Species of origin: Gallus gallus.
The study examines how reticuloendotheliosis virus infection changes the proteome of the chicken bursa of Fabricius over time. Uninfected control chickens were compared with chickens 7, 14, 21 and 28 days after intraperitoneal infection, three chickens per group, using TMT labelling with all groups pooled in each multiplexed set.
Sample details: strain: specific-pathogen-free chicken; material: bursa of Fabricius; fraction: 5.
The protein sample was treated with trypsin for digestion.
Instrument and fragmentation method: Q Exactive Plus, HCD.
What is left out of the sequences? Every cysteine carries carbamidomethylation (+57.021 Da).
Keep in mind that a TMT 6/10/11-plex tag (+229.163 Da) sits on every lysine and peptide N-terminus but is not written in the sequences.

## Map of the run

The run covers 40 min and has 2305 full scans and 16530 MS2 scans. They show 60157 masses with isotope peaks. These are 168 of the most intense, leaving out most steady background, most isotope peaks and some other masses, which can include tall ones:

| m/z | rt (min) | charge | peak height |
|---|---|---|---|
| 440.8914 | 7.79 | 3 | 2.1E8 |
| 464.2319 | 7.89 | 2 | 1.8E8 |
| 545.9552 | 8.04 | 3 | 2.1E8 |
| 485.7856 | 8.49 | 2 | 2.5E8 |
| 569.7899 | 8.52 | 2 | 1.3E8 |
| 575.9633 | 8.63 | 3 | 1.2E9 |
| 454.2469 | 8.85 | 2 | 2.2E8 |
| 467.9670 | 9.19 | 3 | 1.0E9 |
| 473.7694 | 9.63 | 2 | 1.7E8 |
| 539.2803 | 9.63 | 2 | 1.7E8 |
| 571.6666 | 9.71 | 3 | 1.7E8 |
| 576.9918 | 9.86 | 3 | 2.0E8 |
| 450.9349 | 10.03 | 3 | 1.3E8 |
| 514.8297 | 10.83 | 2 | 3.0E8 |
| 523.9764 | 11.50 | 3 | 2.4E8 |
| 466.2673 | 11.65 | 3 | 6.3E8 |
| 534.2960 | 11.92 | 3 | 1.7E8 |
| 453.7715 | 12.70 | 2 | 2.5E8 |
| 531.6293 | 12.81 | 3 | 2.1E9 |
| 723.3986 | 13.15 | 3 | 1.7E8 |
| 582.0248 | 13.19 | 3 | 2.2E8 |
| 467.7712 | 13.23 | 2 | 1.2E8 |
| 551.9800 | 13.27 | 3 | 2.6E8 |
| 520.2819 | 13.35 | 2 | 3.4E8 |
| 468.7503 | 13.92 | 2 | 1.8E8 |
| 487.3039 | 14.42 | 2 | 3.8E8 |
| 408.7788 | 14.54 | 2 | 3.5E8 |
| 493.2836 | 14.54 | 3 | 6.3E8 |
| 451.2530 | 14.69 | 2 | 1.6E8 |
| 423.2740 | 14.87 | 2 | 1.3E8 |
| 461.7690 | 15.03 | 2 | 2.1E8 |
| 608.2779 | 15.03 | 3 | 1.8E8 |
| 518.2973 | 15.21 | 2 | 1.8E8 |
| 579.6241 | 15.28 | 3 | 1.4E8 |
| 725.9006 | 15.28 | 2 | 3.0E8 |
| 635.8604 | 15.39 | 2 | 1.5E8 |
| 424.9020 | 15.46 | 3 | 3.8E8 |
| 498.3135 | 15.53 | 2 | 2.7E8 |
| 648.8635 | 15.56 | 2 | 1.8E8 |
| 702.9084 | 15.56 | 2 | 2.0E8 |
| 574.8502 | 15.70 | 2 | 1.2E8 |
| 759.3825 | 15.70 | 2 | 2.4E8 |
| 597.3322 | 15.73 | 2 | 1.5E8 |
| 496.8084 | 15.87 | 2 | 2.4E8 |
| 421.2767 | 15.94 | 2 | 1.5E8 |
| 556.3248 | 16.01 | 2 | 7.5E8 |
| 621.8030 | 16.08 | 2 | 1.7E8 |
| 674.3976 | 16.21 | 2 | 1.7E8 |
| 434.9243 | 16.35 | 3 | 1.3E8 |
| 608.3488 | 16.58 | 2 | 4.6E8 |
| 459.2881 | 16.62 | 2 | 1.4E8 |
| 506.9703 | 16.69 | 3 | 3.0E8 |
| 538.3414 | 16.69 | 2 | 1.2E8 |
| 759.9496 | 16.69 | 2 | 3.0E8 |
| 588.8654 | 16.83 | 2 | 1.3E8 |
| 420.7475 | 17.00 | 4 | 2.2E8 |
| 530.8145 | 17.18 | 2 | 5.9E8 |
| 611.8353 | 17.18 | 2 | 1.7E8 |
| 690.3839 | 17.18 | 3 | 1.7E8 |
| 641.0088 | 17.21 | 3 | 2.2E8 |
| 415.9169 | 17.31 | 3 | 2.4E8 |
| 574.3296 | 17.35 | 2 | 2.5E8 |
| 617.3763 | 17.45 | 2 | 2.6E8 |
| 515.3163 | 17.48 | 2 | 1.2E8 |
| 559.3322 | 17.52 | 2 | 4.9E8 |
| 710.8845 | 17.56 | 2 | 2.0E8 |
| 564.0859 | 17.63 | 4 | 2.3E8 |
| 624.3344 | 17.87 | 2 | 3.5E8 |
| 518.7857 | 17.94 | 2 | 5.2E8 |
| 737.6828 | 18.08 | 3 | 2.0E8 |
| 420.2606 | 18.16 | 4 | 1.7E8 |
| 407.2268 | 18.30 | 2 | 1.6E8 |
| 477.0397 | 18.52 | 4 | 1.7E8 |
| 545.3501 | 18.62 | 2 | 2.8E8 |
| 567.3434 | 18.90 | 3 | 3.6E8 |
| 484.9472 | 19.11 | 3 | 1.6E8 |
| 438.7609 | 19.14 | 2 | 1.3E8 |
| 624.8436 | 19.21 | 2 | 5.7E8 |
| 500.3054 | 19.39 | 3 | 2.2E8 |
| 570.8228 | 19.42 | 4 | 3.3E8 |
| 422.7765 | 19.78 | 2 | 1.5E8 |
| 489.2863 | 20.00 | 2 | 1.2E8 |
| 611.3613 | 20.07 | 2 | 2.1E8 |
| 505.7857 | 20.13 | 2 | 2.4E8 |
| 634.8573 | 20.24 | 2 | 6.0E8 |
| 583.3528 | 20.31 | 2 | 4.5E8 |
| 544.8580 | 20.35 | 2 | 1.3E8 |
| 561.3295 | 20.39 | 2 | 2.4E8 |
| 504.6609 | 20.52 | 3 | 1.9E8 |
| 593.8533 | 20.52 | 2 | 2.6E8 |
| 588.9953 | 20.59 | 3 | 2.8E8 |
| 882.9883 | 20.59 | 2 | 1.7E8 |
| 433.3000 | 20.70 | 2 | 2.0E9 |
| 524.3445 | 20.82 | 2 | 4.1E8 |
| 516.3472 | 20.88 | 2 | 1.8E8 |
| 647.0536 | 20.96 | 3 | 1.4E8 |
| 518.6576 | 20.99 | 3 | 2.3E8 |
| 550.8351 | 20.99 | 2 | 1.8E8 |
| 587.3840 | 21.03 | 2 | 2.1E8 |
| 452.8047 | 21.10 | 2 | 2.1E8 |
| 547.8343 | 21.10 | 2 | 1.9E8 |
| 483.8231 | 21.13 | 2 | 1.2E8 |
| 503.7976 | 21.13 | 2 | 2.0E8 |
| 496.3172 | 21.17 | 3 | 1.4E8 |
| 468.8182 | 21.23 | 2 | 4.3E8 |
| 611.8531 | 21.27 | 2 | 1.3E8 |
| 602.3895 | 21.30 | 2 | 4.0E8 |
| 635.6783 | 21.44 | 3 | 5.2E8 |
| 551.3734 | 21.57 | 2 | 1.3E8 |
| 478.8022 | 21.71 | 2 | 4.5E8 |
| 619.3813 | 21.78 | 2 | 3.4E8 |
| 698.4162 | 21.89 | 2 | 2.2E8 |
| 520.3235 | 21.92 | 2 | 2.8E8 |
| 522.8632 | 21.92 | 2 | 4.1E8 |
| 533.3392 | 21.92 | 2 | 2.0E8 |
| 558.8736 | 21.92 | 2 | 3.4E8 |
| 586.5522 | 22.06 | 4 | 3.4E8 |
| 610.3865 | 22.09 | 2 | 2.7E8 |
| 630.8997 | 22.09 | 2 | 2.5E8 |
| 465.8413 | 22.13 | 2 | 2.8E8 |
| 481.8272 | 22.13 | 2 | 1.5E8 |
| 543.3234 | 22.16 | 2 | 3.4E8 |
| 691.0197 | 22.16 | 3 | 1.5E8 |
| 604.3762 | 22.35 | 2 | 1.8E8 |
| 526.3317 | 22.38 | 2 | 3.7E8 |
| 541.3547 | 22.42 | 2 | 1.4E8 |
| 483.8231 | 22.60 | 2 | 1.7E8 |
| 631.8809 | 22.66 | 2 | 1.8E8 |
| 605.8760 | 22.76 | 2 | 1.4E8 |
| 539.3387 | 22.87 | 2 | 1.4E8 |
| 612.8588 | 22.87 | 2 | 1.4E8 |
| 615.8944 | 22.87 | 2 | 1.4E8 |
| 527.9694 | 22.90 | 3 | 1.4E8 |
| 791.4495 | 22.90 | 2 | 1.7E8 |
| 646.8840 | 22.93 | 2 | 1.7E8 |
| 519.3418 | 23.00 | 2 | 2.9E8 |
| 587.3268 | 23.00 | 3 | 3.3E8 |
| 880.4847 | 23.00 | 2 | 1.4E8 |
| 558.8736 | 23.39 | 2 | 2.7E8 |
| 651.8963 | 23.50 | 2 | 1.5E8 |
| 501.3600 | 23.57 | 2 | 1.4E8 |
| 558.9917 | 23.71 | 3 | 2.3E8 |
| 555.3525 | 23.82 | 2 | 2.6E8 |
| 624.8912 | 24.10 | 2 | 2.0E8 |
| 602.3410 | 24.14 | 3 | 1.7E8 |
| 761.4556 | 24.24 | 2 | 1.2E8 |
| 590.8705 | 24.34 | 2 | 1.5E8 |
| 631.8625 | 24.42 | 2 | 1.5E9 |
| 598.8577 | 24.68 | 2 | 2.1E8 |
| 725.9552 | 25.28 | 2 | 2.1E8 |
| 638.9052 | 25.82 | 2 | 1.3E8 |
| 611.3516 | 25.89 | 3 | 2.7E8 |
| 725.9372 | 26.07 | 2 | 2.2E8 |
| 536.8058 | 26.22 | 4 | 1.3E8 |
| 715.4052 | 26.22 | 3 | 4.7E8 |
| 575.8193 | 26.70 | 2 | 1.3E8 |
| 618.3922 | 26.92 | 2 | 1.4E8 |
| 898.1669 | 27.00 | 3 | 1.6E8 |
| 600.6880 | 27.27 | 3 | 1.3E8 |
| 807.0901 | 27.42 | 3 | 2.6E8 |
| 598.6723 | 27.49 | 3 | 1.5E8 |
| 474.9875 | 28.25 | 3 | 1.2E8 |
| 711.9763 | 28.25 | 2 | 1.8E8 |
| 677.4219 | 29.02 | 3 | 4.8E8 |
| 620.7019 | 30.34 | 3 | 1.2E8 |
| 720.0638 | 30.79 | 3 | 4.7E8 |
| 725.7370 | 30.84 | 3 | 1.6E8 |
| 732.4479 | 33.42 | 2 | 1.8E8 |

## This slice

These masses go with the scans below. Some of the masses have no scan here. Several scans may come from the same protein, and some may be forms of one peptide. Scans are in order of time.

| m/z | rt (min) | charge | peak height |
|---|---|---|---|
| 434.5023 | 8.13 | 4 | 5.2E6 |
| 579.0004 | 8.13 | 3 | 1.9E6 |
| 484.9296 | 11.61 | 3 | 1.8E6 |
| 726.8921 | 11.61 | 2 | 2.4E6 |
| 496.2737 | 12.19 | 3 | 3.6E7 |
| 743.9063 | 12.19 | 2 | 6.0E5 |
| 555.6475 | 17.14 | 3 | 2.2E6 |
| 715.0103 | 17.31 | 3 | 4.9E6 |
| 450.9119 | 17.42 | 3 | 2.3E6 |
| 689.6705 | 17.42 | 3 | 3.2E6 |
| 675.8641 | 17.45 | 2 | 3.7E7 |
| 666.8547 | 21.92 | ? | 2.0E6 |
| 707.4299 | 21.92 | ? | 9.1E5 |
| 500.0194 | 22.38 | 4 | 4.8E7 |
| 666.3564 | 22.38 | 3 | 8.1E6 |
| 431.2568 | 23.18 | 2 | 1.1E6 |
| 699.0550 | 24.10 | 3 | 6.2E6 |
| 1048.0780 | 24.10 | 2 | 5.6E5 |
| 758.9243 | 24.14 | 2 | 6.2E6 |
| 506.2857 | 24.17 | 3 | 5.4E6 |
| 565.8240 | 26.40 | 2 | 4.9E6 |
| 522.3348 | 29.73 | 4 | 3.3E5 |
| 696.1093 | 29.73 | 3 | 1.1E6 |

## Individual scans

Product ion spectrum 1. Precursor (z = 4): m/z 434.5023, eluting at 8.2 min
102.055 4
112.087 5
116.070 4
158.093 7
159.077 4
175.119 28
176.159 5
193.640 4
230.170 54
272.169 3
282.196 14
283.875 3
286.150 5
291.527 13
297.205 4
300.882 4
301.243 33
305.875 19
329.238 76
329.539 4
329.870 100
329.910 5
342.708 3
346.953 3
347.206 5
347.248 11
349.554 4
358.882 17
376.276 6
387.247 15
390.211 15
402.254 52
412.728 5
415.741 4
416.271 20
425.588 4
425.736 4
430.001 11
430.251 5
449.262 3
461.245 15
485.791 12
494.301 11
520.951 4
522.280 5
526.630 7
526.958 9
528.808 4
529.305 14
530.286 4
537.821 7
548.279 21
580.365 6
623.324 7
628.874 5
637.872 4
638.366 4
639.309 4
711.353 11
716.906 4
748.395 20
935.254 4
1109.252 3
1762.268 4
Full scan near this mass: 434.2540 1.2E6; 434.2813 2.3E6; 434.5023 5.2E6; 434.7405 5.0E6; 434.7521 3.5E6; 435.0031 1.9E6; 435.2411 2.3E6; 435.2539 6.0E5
Putative IDs:
1. RKEDSLSASQR (99%)
Source protein: Small EDRK-rich factor 1B (LOC107052389, A0A3Q2TSE5)
Fragment assignments: [(102.055, "E immonium"), (112.087, "R-NH3 immonium"), (158.093, "y1-NH3"), (159.077, "int(SA)"), (175.119, "y1"), (193.640, "b1^2+"), (230.170, "whole tag"), (286.150, "y2-NH3"), (291.527, "b3^3+"), (329.870, "b4^3+"), (358.882, "b5^3+"), (390.211, "y3"), (425.588, "b7^3+"), (430.001, "parent-H2O^4+"), (430.251, "parent-NH3^4+"), (449.262, "b8^3+"), (461.245, "y4"), (485.791, "b4-NH3^2+"), (494.301, "b4^2+"), (528.808, "b5-H2O^2+"), (529.305, "b5-NH3^2+"), (537.821, "b5^2+"), (548.279, "y5"), (628.874, "b7-H2O^2+"), (637.872, "b7^2+"), (716.906, "b9^2+"), (748.395, "y7")]

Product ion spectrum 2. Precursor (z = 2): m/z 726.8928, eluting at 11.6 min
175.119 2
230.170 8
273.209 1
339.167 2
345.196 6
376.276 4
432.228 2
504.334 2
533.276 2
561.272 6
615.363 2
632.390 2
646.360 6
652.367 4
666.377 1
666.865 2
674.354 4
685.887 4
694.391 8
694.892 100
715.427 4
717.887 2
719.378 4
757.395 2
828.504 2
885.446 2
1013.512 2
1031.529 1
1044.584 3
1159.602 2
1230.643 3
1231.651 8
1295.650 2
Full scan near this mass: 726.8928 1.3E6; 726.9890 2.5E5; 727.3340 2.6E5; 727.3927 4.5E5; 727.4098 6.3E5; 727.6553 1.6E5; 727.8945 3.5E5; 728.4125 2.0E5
Putative IDs:
1. DSEIM[+15.9949]QQK (99%)
Source protein: Small EDRK-rich factor 1B (LOC107052389, A0A3Q2TSE5)
Fragment assignments: [(230.170, "whole tag"), (345.196, "b1"), (376.276, "y1"), (432.228, "b2"), (504.334, "y2"), (533.276, "a3"), (561.272, "b3"), (615.363, "y3-NH3"), (632.390, "y3"), (646.360, "a4"), (674.354, "b4"), (694.892, "parent-CH4SO^2+"), (715.427, "y4-CH4SO"), (717.887, "parent-H2O^2+"), (757.395, "b5-CH4SO"), (885.446, "b6-CH4SO"), (1013.512, "b7-CH4SO"), (1044.584, "y7-CH4SO")]

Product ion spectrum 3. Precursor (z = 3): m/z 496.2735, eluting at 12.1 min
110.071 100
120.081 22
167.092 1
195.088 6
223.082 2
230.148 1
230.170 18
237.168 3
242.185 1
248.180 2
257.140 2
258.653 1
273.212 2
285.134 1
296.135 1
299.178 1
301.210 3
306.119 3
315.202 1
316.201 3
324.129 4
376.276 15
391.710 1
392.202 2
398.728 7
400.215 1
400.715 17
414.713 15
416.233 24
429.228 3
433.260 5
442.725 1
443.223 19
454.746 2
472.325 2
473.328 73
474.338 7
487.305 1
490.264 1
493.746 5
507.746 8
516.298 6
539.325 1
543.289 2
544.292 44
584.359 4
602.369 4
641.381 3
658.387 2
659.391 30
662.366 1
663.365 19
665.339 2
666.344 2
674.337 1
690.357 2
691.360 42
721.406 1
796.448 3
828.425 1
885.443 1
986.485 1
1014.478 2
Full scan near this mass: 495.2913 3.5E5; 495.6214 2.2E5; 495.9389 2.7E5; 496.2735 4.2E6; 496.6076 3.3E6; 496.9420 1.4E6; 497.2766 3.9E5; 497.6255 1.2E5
Putative IDs:
1. ADQFHGEPK (99%)
Source protein: Oxidized purine nucleoside triphosphate hydrolase (NUDT1, F7BGT1)
Fragment assignments: [(110.071, "H immonium"), (120.081, "F immonium"), (167.092, "int(HG-CO)"), (195.088, "int(HG)"), (230.170, "whole tag"), (237.168, "y2^2+"), (257.140, "int(FH-CO)"), (273.212, "a1"), (285.134, "int(FH)"), (301.210, "b1"), (306.119, "int(HGE-H2O)"), (324.129, "int(HGE)"), (376.276, "y1"), (398.728, "y5^2+"), (414.713, "b5^2+"), (416.233, "b2"), (443.223, "b6^2+"), (473.328, "y2"), (490.264, "parent-H2O^3+"), (507.746, "b7^2+"), (516.298, "a3"), (544.292, "b3"), (584.359, "y3-H2O"), (602.369, "y3"), (641.381, "y4-H2O"), (659.391, "y4"), (663.365, "a4"), (674.337, "b4-NH3"), (691.360, "b4"), (796.448, "y5"), (828.425, "b5"), (885.443, "b6"), (986.485, "a7"), (1014.478, "b7")]

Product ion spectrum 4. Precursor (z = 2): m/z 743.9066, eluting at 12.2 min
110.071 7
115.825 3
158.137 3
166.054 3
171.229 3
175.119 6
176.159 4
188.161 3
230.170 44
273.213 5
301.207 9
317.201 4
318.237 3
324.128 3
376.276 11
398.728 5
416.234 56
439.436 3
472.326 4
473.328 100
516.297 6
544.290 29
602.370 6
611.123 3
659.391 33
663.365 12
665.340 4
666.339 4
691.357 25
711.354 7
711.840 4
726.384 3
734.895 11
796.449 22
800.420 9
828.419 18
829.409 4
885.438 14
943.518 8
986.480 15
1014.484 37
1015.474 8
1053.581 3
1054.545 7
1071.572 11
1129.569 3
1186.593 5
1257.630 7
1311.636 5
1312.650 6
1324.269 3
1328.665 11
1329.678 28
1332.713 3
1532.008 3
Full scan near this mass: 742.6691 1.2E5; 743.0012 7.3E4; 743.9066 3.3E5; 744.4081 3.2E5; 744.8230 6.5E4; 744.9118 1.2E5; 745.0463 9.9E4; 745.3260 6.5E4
The same neutral mass as scan 3, at another charge and at about the same time. Shared peaks include that scan's b6, b7, y1, y2, y3, y4, y5 and y5^2+.
Putative IDs:
1. ADQFHGEPK (99%)
Source protein: Oxidized purine nucleoside triphosphate hydrolase (NUDT1, F7BGT1)
Fragment assignments: [(110.071, "H immonium"), (230.170, "whole tag"), (273.213, "a1"), (301.207, "b1"), (324.128, "int(HGE)"), (376.276, "y1"), (398.728, "y5^2+"), (416.234, "b2"), (473.328, "y2"), (516.297, "a3"), (544.290, "b3"), (602.370, "y3"), (659.391, "y4"), (663.365, "a4"), (691.357, "b4"), (734.895, "parent-H2O^2+"), (796.449, "y5"), (800.420, "a5"), (828.419, "b5"), (885.438, "b6"), (943.518, "y6"), (1014.484, "b7"), (1054.545, "y7-NH3"), (1071.572, "y7"), (1186.593, "y8")]

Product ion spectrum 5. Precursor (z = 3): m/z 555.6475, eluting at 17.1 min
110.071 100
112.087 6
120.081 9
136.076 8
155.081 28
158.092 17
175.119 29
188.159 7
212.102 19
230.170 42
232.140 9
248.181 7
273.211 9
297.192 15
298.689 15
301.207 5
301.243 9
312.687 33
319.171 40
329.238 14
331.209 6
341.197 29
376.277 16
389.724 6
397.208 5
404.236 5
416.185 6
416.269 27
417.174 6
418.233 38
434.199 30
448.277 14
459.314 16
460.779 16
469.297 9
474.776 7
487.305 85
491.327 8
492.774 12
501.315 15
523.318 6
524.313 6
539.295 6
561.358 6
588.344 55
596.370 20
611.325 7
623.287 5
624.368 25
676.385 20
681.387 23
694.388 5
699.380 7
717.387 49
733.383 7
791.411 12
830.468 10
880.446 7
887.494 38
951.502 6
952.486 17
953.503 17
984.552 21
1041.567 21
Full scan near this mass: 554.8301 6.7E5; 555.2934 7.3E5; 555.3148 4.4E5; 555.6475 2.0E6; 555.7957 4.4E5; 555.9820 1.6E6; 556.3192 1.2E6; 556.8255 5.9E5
Putative IDs:
1. VSAHGPGLESGLVGR (99%)
Source protein: CgABP260 (Q90WF0)
Fragment assignments: [(110.071, "H immonium"), (112.087, "R-NH3 immonium"), (155.081, "int(GP)"), (158.092, "y1-NH3"), (175.119, "y1"), (212.102, "int(GPG)"), (230.170, "whole tag"), (232.140, "y2"), (301.243, "a1"), (312.687, "b4^2+"), (329.238, "b1"), (331.209, "y3"), (341.197, "b5^2+"), (389.724, "b6^2+"), (397.208, "int(PGLE)"), (416.269, "b2"), (418.233, "b7^2+"), (459.314, "a3"), (469.297, "b3-H2O"), (474.776, "b8^2+"), (487.305, "b3"), (492.774, "y10^2+"), (501.315, "y5"), (539.295, "b9^2+"), (588.344, "y6"), (596.370, "a4"), (611.325, "b11^2+"), (624.368, "b4"), (681.387, "b5"), (699.380, "y7-H2O"), (717.387, "y7"), (830.468, "y8"), (887.494, "y9"), (984.552, "y10"), (1041.567, "y11")]

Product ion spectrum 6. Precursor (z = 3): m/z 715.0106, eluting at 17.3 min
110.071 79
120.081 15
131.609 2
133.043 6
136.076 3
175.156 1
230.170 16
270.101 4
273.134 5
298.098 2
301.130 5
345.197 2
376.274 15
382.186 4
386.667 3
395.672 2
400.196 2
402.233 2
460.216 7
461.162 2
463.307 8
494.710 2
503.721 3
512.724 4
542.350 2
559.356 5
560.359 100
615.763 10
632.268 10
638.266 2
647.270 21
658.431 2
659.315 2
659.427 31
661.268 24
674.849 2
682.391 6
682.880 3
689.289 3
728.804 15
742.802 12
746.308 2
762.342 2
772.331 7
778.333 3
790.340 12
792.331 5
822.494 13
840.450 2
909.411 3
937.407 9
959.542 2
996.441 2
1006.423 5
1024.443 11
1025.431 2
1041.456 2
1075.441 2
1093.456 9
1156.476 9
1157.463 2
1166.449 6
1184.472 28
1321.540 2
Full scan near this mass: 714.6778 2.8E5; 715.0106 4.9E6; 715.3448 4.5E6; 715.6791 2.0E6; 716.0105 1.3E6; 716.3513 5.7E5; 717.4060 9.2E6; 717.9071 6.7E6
Putative IDs:
1. DN[+0.9840]GDGTFSCHYVPSK (98%)
Source protein: CgABP260 (Q90WF0)
Fragment assignments: [(110.071, "H immonium"), (120.081, "F immonium"), (133.043, "C(cam) immonium"), (136.076, "Y immonium"), (230.170, "whole tag"), (270.101, "int(CH-CO)"), (273.134, "int(HY-CO)"), (298.098, "int(CH)"), (301.130, "int(HY)"), (345.197, "b1"), (376.274, "y1"), (400.196, "int(HYV)"), (460.216, "b2"), (461.162, "int(CHY)"), (463.307, "y2"), (542.350, "y3-H2O"), (560.359, "y3"), (632.268, "b4"), (659.427, "y4"), (661.268, "b10^2+"), (689.289, "b5"), (742.802, "b11^2+"), (762.342, "a6"), (772.331, "b6-H2O"), (790.340, "b6"), (792.331, "b12^2+"), (822.494, "y5"), (909.411, "a7"), (937.407, "b7"), (959.542, "y6"), (996.441, "a8"), (1006.423, "b8-H2O"), (1024.443, "b8"), (1156.476, "a9"), (1166.449, "b9-H2O"), (1184.472, "b9"), (1321.540, "b10")]

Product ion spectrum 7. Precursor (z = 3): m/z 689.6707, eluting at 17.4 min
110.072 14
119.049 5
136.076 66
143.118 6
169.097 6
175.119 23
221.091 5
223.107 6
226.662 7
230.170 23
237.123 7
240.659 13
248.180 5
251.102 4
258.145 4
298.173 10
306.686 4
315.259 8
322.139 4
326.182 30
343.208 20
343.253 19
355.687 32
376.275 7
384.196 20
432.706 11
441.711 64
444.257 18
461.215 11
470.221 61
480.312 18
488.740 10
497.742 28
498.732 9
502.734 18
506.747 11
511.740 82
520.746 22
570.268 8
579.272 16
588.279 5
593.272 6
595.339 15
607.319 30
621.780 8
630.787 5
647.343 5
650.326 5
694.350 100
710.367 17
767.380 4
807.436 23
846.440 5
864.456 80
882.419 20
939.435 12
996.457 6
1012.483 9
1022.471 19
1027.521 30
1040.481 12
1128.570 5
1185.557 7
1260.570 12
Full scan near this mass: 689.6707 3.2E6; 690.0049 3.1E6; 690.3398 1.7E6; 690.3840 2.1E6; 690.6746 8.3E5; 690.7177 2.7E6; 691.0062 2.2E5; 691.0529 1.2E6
Putative IDs:
1. IHDN[+0.9840]GDGTYGISYTPAR (99%)
Source protein: CgABP260 (Q90WF0)
Fragment assignments: [(110.072, "H immonium"), (136.076, "Y immonium"), (169.097, "int(PA)"), (175.119, "y1"), (221.091, "int(YG)"), (223.107, "int(SY-CO)"), (230.170, "whole tag"), (240.659, "b2^2+"), (251.102, "int(SY)"), (258.145, "int(GIS)"), (298.173, "b3^2+"), (315.259, "a1"), (322.139, "int(GTY)"), (326.182, "y3-NH3"), (343.208, "y3"), (343.253, "b1"), (355.687, "b4^2+"), (384.196, "b5^2+"), (432.706, "b6-H2O^2+"), (441.711, "b6^2+"), (444.257, "y4"), (461.215, "b7-H2O^2+"), (470.221, "b7^2+"), (480.312, "b2"), (511.740, "b8-H2O^2+"), (520.746, "b8^2+"), (593.272, "b9-H2O^2+"), (595.339, "b3"), (607.319, "y5"), (621.780, "b10-H2O^2+"), (630.787, "b10^2+"), (694.350, "y6"), (710.367, "b4"), (807.436, "y7"), (846.440, "y8-H2O"), (864.456, "y8"), (882.419, "b6"), (939.435, "b7"), (1012.483, "a8"), (1022.471, "b8-H2O"), (1027.521, "y9"), (1040.481, "b8"), (1128.570, "y10"), (1260.570, "b10")]

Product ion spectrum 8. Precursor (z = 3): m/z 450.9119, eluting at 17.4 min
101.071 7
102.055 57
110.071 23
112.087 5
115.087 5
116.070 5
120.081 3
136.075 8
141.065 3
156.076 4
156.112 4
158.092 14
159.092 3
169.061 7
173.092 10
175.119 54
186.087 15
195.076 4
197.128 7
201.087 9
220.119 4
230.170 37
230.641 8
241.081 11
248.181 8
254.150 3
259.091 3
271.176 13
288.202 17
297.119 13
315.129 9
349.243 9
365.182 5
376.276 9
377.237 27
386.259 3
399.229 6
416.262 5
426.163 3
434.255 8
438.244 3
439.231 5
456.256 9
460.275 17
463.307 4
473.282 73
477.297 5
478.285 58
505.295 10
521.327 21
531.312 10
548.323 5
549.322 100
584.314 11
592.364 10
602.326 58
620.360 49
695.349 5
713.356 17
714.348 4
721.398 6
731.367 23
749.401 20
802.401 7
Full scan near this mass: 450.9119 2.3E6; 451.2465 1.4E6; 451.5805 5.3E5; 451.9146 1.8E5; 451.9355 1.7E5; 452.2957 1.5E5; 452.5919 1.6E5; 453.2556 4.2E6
Putative IDs:
1. FTAAEEGQLR (99%)
Source protein: CgABP260 (Q90WF0)
Fragment assignments: [(101.071, "Q immonium"), (102.055, "E immonium"), (112.087, "R-NH3 immonium"), (120.081, "F immonium"), (158.092, "y1-NH3"), (173.092, "int(TA)"), (175.119, "y1"), (186.087, "int(GQ)"), (201.087, "int(AE)"), (230.170, "whole tag"), (241.081, "int(EE-H2O)"), (259.091, "int(EE)"), (271.176, "y2-NH3"), (288.202, "y2"), (297.119, "int(EGQ-H2O)"), (315.129, "int(EGQ)"), (349.243, "a1"), (377.237, "b1"), (416.262, "y3"), (456.256, "y4-NH3"), (460.275, "b2-H2O"), (473.282, "y4"), (478.285, "b2"), (521.327, "a3"), (531.312, "b3-H2O"), (549.322, "b3"), (584.314, "y5-H2O"), (592.364, "a4"), (602.326, "y5"), (620.360, "b4"), (713.356, "y6-H2O"), (731.367, "y6"), (749.401, "b5"), (802.401, "y7")]

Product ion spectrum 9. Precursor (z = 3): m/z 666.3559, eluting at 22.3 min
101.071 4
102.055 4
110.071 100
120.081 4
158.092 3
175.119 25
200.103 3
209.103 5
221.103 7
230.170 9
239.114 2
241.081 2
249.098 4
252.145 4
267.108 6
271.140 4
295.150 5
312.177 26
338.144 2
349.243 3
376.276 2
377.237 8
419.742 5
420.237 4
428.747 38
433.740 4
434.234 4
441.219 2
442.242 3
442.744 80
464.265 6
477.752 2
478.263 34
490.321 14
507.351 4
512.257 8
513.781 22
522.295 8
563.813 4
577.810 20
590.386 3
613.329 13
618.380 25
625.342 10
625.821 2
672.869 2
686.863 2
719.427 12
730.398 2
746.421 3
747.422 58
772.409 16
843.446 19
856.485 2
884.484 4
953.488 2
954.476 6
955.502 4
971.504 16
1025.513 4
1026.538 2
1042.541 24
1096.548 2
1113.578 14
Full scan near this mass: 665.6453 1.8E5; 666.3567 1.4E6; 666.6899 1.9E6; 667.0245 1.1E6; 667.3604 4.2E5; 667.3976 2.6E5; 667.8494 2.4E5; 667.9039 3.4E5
Putative IDs:
1. FLQEHAAQAFLAEHR (99%)
Source protein: peptidylprolyl isomerase (FKBP25, Q90ZK7)
Fragment assignments: [(101.071, "Q immonium"), (102.055, "E immonium"), (110.071, "H immonium"), (120.081, "F immonium"), (158.092, "y1-NH3"), (175.119, "y1"), (200.103, "int(AQ)"), (209.103, "int(HA)"), (230.170, "whole tag"), (239.114, "int(EH-CO)"), (249.098, "int(EH-H2O)"), (267.108, "int(EH)"), (271.140, "int(AAQ)"), (295.150, "y2-NH3"), (312.177, "y2"), (338.144, "int(EHA)"), (349.243, "a1"), (377.237, "b1"), (433.740, "b5-H2O^2+"), (434.234, "b5-NH3^2+"), (441.219, "y3"), (442.744, "b5^2+"), (478.263, "b6^2+"), (490.321, "b2"), (512.257, "y4"), (513.781, "b7^2+"), (577.810, "b8^2+"), (590.386, "a3"), (613.329, "b9^2+"), (618.380, "b3"), (625.342, "y5"), (625.821, "y11^2+"), (686.863, "b10^2+"), (719.427, "a4"), (730.398, "b4-NH3"), (747.422, "b4"), (772.409, "y6"), (843.446, "y7"), (856.485, "a5"), (884.484, "b5"), (953.488, "y8-H2O"), (954.476, "y8-NH3"), (971.504, "y8"), (1025.513, "y9-NH3"), (1042.541, "y9"), (1096.548, "y10-NH3"), (1113.578, "y10")]

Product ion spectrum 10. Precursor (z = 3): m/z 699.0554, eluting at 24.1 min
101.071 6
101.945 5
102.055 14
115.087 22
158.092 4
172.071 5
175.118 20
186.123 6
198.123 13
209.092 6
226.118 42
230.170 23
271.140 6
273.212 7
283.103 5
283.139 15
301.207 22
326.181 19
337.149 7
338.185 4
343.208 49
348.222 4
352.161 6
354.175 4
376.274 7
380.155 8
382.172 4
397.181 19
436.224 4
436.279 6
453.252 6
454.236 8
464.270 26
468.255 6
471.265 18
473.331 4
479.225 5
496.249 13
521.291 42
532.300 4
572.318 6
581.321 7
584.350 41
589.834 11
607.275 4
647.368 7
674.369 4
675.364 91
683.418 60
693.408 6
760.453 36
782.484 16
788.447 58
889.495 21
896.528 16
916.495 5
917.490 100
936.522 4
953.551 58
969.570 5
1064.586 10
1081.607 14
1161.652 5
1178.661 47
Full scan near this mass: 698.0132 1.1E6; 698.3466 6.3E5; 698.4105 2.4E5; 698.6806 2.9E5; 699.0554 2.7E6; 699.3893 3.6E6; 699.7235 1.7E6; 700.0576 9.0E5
Putative IDs:
1. AYGPGLEPQGNVVLQPAR (99%)
Source protein: CgABP260 (Q90WF0)
Fragment assignments: [(101.071, "Q immonium"), (102.055, "E immonium"), (158.092, "y1-NH3"), (172.071, "int(GN)"), (175.118, "y1"), (198.123, "int(PQ-CO)"), (226.118, "int(PQ)"), (230.170, "whole tag"), (271.140, "int(GNV)"), (273.212, "a1"), (283.139, "int(PQG)"), (301.207, "b1"), (326.181, "y3-NH3"), (343.208, "y3"), (397.181, "int(PQGN)"), (436.279, "a2"), (453.252, "y4-H2O"), (454.236, "y4-NH3"), (464.270, "b2"), (471.265, "y4"), (496.249, "int(PQGNV)"), (521.291, "b3"), (581.321, "y11-NH3^2+"), (584.350, "y5"), (589.834, "y11^2+"), (647.368, "a5"), (675.364, "b5"), (683.418, "y6"), (760.453, "a6"), (782.484, "y7"), (788.447, "b6"), (889.495, "a7"), (896.528, "y8"), (917.490, "b7"), (936.522, "y9-NH3"), (953.551, "y9"), (1064.586, "y10-NH3"), (1081.607, "y10"), (1178.661, "y11")]

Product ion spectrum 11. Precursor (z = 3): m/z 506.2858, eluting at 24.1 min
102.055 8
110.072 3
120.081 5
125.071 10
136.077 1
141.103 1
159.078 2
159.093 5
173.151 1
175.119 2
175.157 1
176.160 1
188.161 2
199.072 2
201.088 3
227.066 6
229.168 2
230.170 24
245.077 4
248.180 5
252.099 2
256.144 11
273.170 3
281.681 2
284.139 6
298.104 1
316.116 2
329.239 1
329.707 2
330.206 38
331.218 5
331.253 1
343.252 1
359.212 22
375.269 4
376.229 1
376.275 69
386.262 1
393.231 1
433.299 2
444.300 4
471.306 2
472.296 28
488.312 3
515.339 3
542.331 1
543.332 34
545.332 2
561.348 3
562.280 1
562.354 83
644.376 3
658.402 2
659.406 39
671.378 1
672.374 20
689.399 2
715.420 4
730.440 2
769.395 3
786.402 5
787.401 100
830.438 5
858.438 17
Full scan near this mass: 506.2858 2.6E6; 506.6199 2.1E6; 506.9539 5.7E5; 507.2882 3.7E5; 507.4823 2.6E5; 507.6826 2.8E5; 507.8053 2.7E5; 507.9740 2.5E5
Putative IDs:
1. ELAEDAPWK (99%)
Source protein: CgABP260 (Q90WF0)
Fragment assignments: [(102.055, "E immonium"), (159.093, "W immonium"), (201.088, "int(AE)"), (227.066, "int(ED-H2O)"), (230.170, "whole tag"), (245.077, "int(ED)"), (256.144, "int(PW-CO)"), (273.170, "y2-NH3^2+"), (281.681, "y2^2+"), (284.139, "int(PW)"), (298.104, "int(AED-H2O)"), (316.116, "int(AED)"), (330.206, "y3^2+"), (331.218, "a1"), (359.212, "b1"), (376.275, "y1"), (444.300, "a2"), (472.296, "b2"), (515.339, "a3"), (543.332, "b3"), (545.332, "y2-NH3"), (562.354, "y2"), (644.376, "a4"), (659.406, "y3"), (672.374, "b4"), (730.440, "y4"), (769.395, "b5-H2O"), (787.401, "b5"), (830.438, "a6"), (858.438, "b6")]

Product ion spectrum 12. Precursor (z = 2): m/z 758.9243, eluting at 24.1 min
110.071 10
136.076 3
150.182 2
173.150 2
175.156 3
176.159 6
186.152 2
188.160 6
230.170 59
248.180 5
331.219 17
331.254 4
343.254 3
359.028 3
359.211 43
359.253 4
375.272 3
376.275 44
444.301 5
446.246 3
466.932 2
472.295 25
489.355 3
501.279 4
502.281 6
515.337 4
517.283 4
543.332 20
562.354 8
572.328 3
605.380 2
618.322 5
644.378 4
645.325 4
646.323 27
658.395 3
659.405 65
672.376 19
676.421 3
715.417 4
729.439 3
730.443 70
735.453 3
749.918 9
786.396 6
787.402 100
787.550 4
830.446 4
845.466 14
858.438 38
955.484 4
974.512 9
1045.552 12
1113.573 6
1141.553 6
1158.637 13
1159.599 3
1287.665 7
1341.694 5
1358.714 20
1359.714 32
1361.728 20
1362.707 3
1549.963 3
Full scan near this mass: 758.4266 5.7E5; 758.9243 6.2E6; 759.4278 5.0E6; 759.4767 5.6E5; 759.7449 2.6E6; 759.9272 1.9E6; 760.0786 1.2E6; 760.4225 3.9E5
The same neutral mass as scan 11, at another charge and at about the same time. Shared peaks include scan 11's b3, b4, b5, b6, y1, y2, y3 and y4.
Putative IDs:
1. ELAEDAPWK (99%)
Source protein: CgABP260 (Q90WF0)
Fragment assignments: [(230.170, "whole tag"), (331.219, "a1"), (359.211, "b1"), (359.253, "y1-NH3"), (376.275, "y1"), (444.301, "a2"), (472.295, "b2"), (515.337, "a3"), (543.332, "b3"), (562.354, "y2"), (644.378, "a4"), (659.405, "y3"), (672.376, "b4"), (730.443, "y4"), (749.918, "parent-H2O^2+"), (787.402, "b5"), (830.446, "a6"), (845.466, "y5"), (858.438, "b6"), (955.484, "b7"), (974.512, "y6"), (1045.552, "y7"), (1158.637, "y8")]

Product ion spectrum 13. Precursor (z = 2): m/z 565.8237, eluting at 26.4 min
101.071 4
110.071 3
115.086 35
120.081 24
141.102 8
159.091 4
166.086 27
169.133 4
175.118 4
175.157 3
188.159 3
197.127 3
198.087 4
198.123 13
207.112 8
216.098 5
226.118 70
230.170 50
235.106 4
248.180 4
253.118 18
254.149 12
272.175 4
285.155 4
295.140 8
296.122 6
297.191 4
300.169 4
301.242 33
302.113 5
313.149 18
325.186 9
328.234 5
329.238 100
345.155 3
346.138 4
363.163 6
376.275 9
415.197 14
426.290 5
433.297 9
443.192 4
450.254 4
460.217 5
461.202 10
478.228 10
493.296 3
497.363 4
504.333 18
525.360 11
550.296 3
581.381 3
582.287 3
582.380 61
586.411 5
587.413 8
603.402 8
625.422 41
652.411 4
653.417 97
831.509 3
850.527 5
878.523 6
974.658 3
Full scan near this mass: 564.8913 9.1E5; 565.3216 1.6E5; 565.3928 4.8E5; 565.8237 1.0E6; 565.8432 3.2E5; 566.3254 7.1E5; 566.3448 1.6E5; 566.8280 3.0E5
Putative IDs:
1. VPVGAPQSF (99%)
Source protein: CgABP260 (Q90WF0)
Fragment assignments: [(101.071, "Q immonium"), (120.081, "F immonium"), (166.086, "y1"), (169.133, "int(PV-CO)"), (197.127, "int(PV)"), (198.087, "int(QS-H2O)"), (198.123, "int(PQ-CO)"), (216.098, "int(QS)"), (226.118, "int(PQ)"), (230.170, "whole tag"), (235.106, "y2-H2O"), (253.118, "y2"), (254.149, "int(PVG)"), (295.140, "int(PQS-H2O)"), (301.242, "a1"), (313.149, "int(PQS)"), (325.186, "int(PVGA)"), (329.238, "b1"), (363.163, "y3-H2O"), (426.290, "b2"), (460.217, "y4-H2O"), (461.202, "y4-NH3"), (478.228, "y4"), (497.363, "a3"), (525.360, "b3"), (550.296, "int(PVGAPQ)"), (582.380, "b4"), (625.422, "a5"), (653.417, "b5"), (850.527, "a7"), (878.523, "b7")]

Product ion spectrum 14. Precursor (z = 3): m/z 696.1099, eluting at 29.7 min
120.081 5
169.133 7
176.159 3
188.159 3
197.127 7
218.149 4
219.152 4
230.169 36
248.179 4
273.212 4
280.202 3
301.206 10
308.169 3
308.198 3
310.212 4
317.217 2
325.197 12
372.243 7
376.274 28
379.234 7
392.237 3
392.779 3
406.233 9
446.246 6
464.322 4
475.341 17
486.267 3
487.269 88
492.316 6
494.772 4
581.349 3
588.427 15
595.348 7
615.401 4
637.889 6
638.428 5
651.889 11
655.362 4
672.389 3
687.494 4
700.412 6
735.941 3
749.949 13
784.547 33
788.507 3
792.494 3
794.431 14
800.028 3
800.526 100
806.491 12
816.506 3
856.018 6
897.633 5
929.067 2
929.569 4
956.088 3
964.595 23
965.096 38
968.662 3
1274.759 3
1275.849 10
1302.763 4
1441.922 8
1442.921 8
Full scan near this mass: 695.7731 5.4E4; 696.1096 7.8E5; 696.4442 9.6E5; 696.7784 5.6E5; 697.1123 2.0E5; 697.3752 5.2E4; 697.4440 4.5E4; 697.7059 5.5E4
Putative IDs:
1. AADPARPPLALPVIVK (99%)
Source protein: Gag polyprotein (A0A8V0XP52)
Fragment assignments: [(169.133, "int(PV-CO)"), (197.127, "int(PV)"), (230.169, "whole tag"), (273.212, "a1"), (301.206, "b1"), (308.198, "int(PPL)"), (310.212, "int(LPV)"), (325.197, "int(PAR)"), (372.243, "b2"), (376.274, "y1"), (379.234, "int(PPLA)"), (392.779, "y5^2+"), (406.233, "b6^2+"), (446.246, "b7-NH3^2+"), (475.341, "y2"), (487.269, "b3"), (492.316, "int(PPLAL)"), (494.772, "b8-NH3^2+"), (588.427, "y3"), (595.348, "b10^2+"), (638.428, "y10^2+"), (651.889, "b11^2+"), (655.362, "b5"), (687.494, "y4"), (700.412, "b12^2+"), (749.949, "b13^2+"), (784.547, "y5"), (794.431, "b6-NH3"), (800.526, "y13^2+"), (806.491, "b14^2+"), (856.018, "b15^2+"), (897.633, "y6"), (968.662, "y7"), (1275.849, "y10"), (1302.763, "b11")]

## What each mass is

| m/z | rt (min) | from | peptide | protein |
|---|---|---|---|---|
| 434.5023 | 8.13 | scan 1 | RKEDSLSASQR | Small EDRK-rich factor 1B (A0A3Q2TSE5) |
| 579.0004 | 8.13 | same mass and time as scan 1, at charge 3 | RKEDSLSASQR | Small EDRK-rich factor 1B (A0A3Q2TSE5) |
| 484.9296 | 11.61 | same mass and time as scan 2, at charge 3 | DSEIM[+15.9949]QQK | Small EDRK-rich factor 1B (A0A3Q2TSE5) |
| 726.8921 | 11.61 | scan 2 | DSEIM[+15.9949]QQK | Small EDRK-rich factor 1B (A0A3Q2TSE5) |
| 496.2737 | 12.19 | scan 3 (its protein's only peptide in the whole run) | ADQFHGEPK | NUDT1 (rests on one peptide) |
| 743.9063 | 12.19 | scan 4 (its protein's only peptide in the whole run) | ADQFHGEPK | NUDT1 (rests on one peptide) |
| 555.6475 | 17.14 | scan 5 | VSAHGPGLESGLVGR | CgABP260 (Q90WF0) |
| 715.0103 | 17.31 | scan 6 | DN[+0.9840]GDGTFSCHYVPSK | CgABP260 (Q90WF0) |
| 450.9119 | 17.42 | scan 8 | FTAAEEGQLR | CgABP260 (Q90WF0) |
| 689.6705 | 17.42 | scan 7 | IHDN[+0.9840]GDGTYGISYTPAR | CgABP260 (Q90WF0) |
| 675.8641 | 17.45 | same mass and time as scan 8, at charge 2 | FTAAEEGQLR | CgABP260 (Q90WF0) |
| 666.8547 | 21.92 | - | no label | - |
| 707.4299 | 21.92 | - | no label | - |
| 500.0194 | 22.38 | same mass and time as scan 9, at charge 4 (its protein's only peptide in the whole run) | FLQEHAAQAFLAEHR | FKBP25 (rests on one peptide) |
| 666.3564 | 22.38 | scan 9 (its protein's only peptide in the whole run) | FLQEHAAQAFLAEHR | FKBP25 (rests on one peptide) |
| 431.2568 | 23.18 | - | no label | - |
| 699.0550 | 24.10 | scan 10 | AYGPGLEPQGNVVLQPAR | CgABP260 (Q90WF0) |
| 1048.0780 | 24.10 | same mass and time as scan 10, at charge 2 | AYGPGLEPQGNVVLQPAR | CgABP260 (Q90WF0) |
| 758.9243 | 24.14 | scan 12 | ELAEDAPWK | CgABP260 (Q90WF0) |
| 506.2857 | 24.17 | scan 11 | ELAEDAPWK | CgABP260 (Q90WF0) |
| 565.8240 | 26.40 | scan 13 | VPVGAPQSF | CgABP260 (Q90WF0) |
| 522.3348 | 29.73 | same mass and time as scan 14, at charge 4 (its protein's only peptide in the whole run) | AADPARPPLALPVIVK | Gag polyprotein (A0A8V0XP52) (rests on one peptide) |
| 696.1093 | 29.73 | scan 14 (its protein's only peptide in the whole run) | AADPARPPLALPVIVK | Gag polyprotein (A0A8V0XP52) (rests on one peptide) |

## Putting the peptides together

- Scans 1 and 2: 2 peptides of Small EDRK-rich factor 1B (LOC107052389, A0A3Q2TSE5). These scans cover residues 26-36 and 40-47 of its 62 residues.
- Scans 5, 6, 7, 8, 10, 11, 12 and 13: 7 peptides of CgABP260 (Q90WF0). These scans cover residues 24-32, 276-293, 711-725, 968-976, 1017-1026, 1193-1209 and 1342-1356 of its 2658 residues.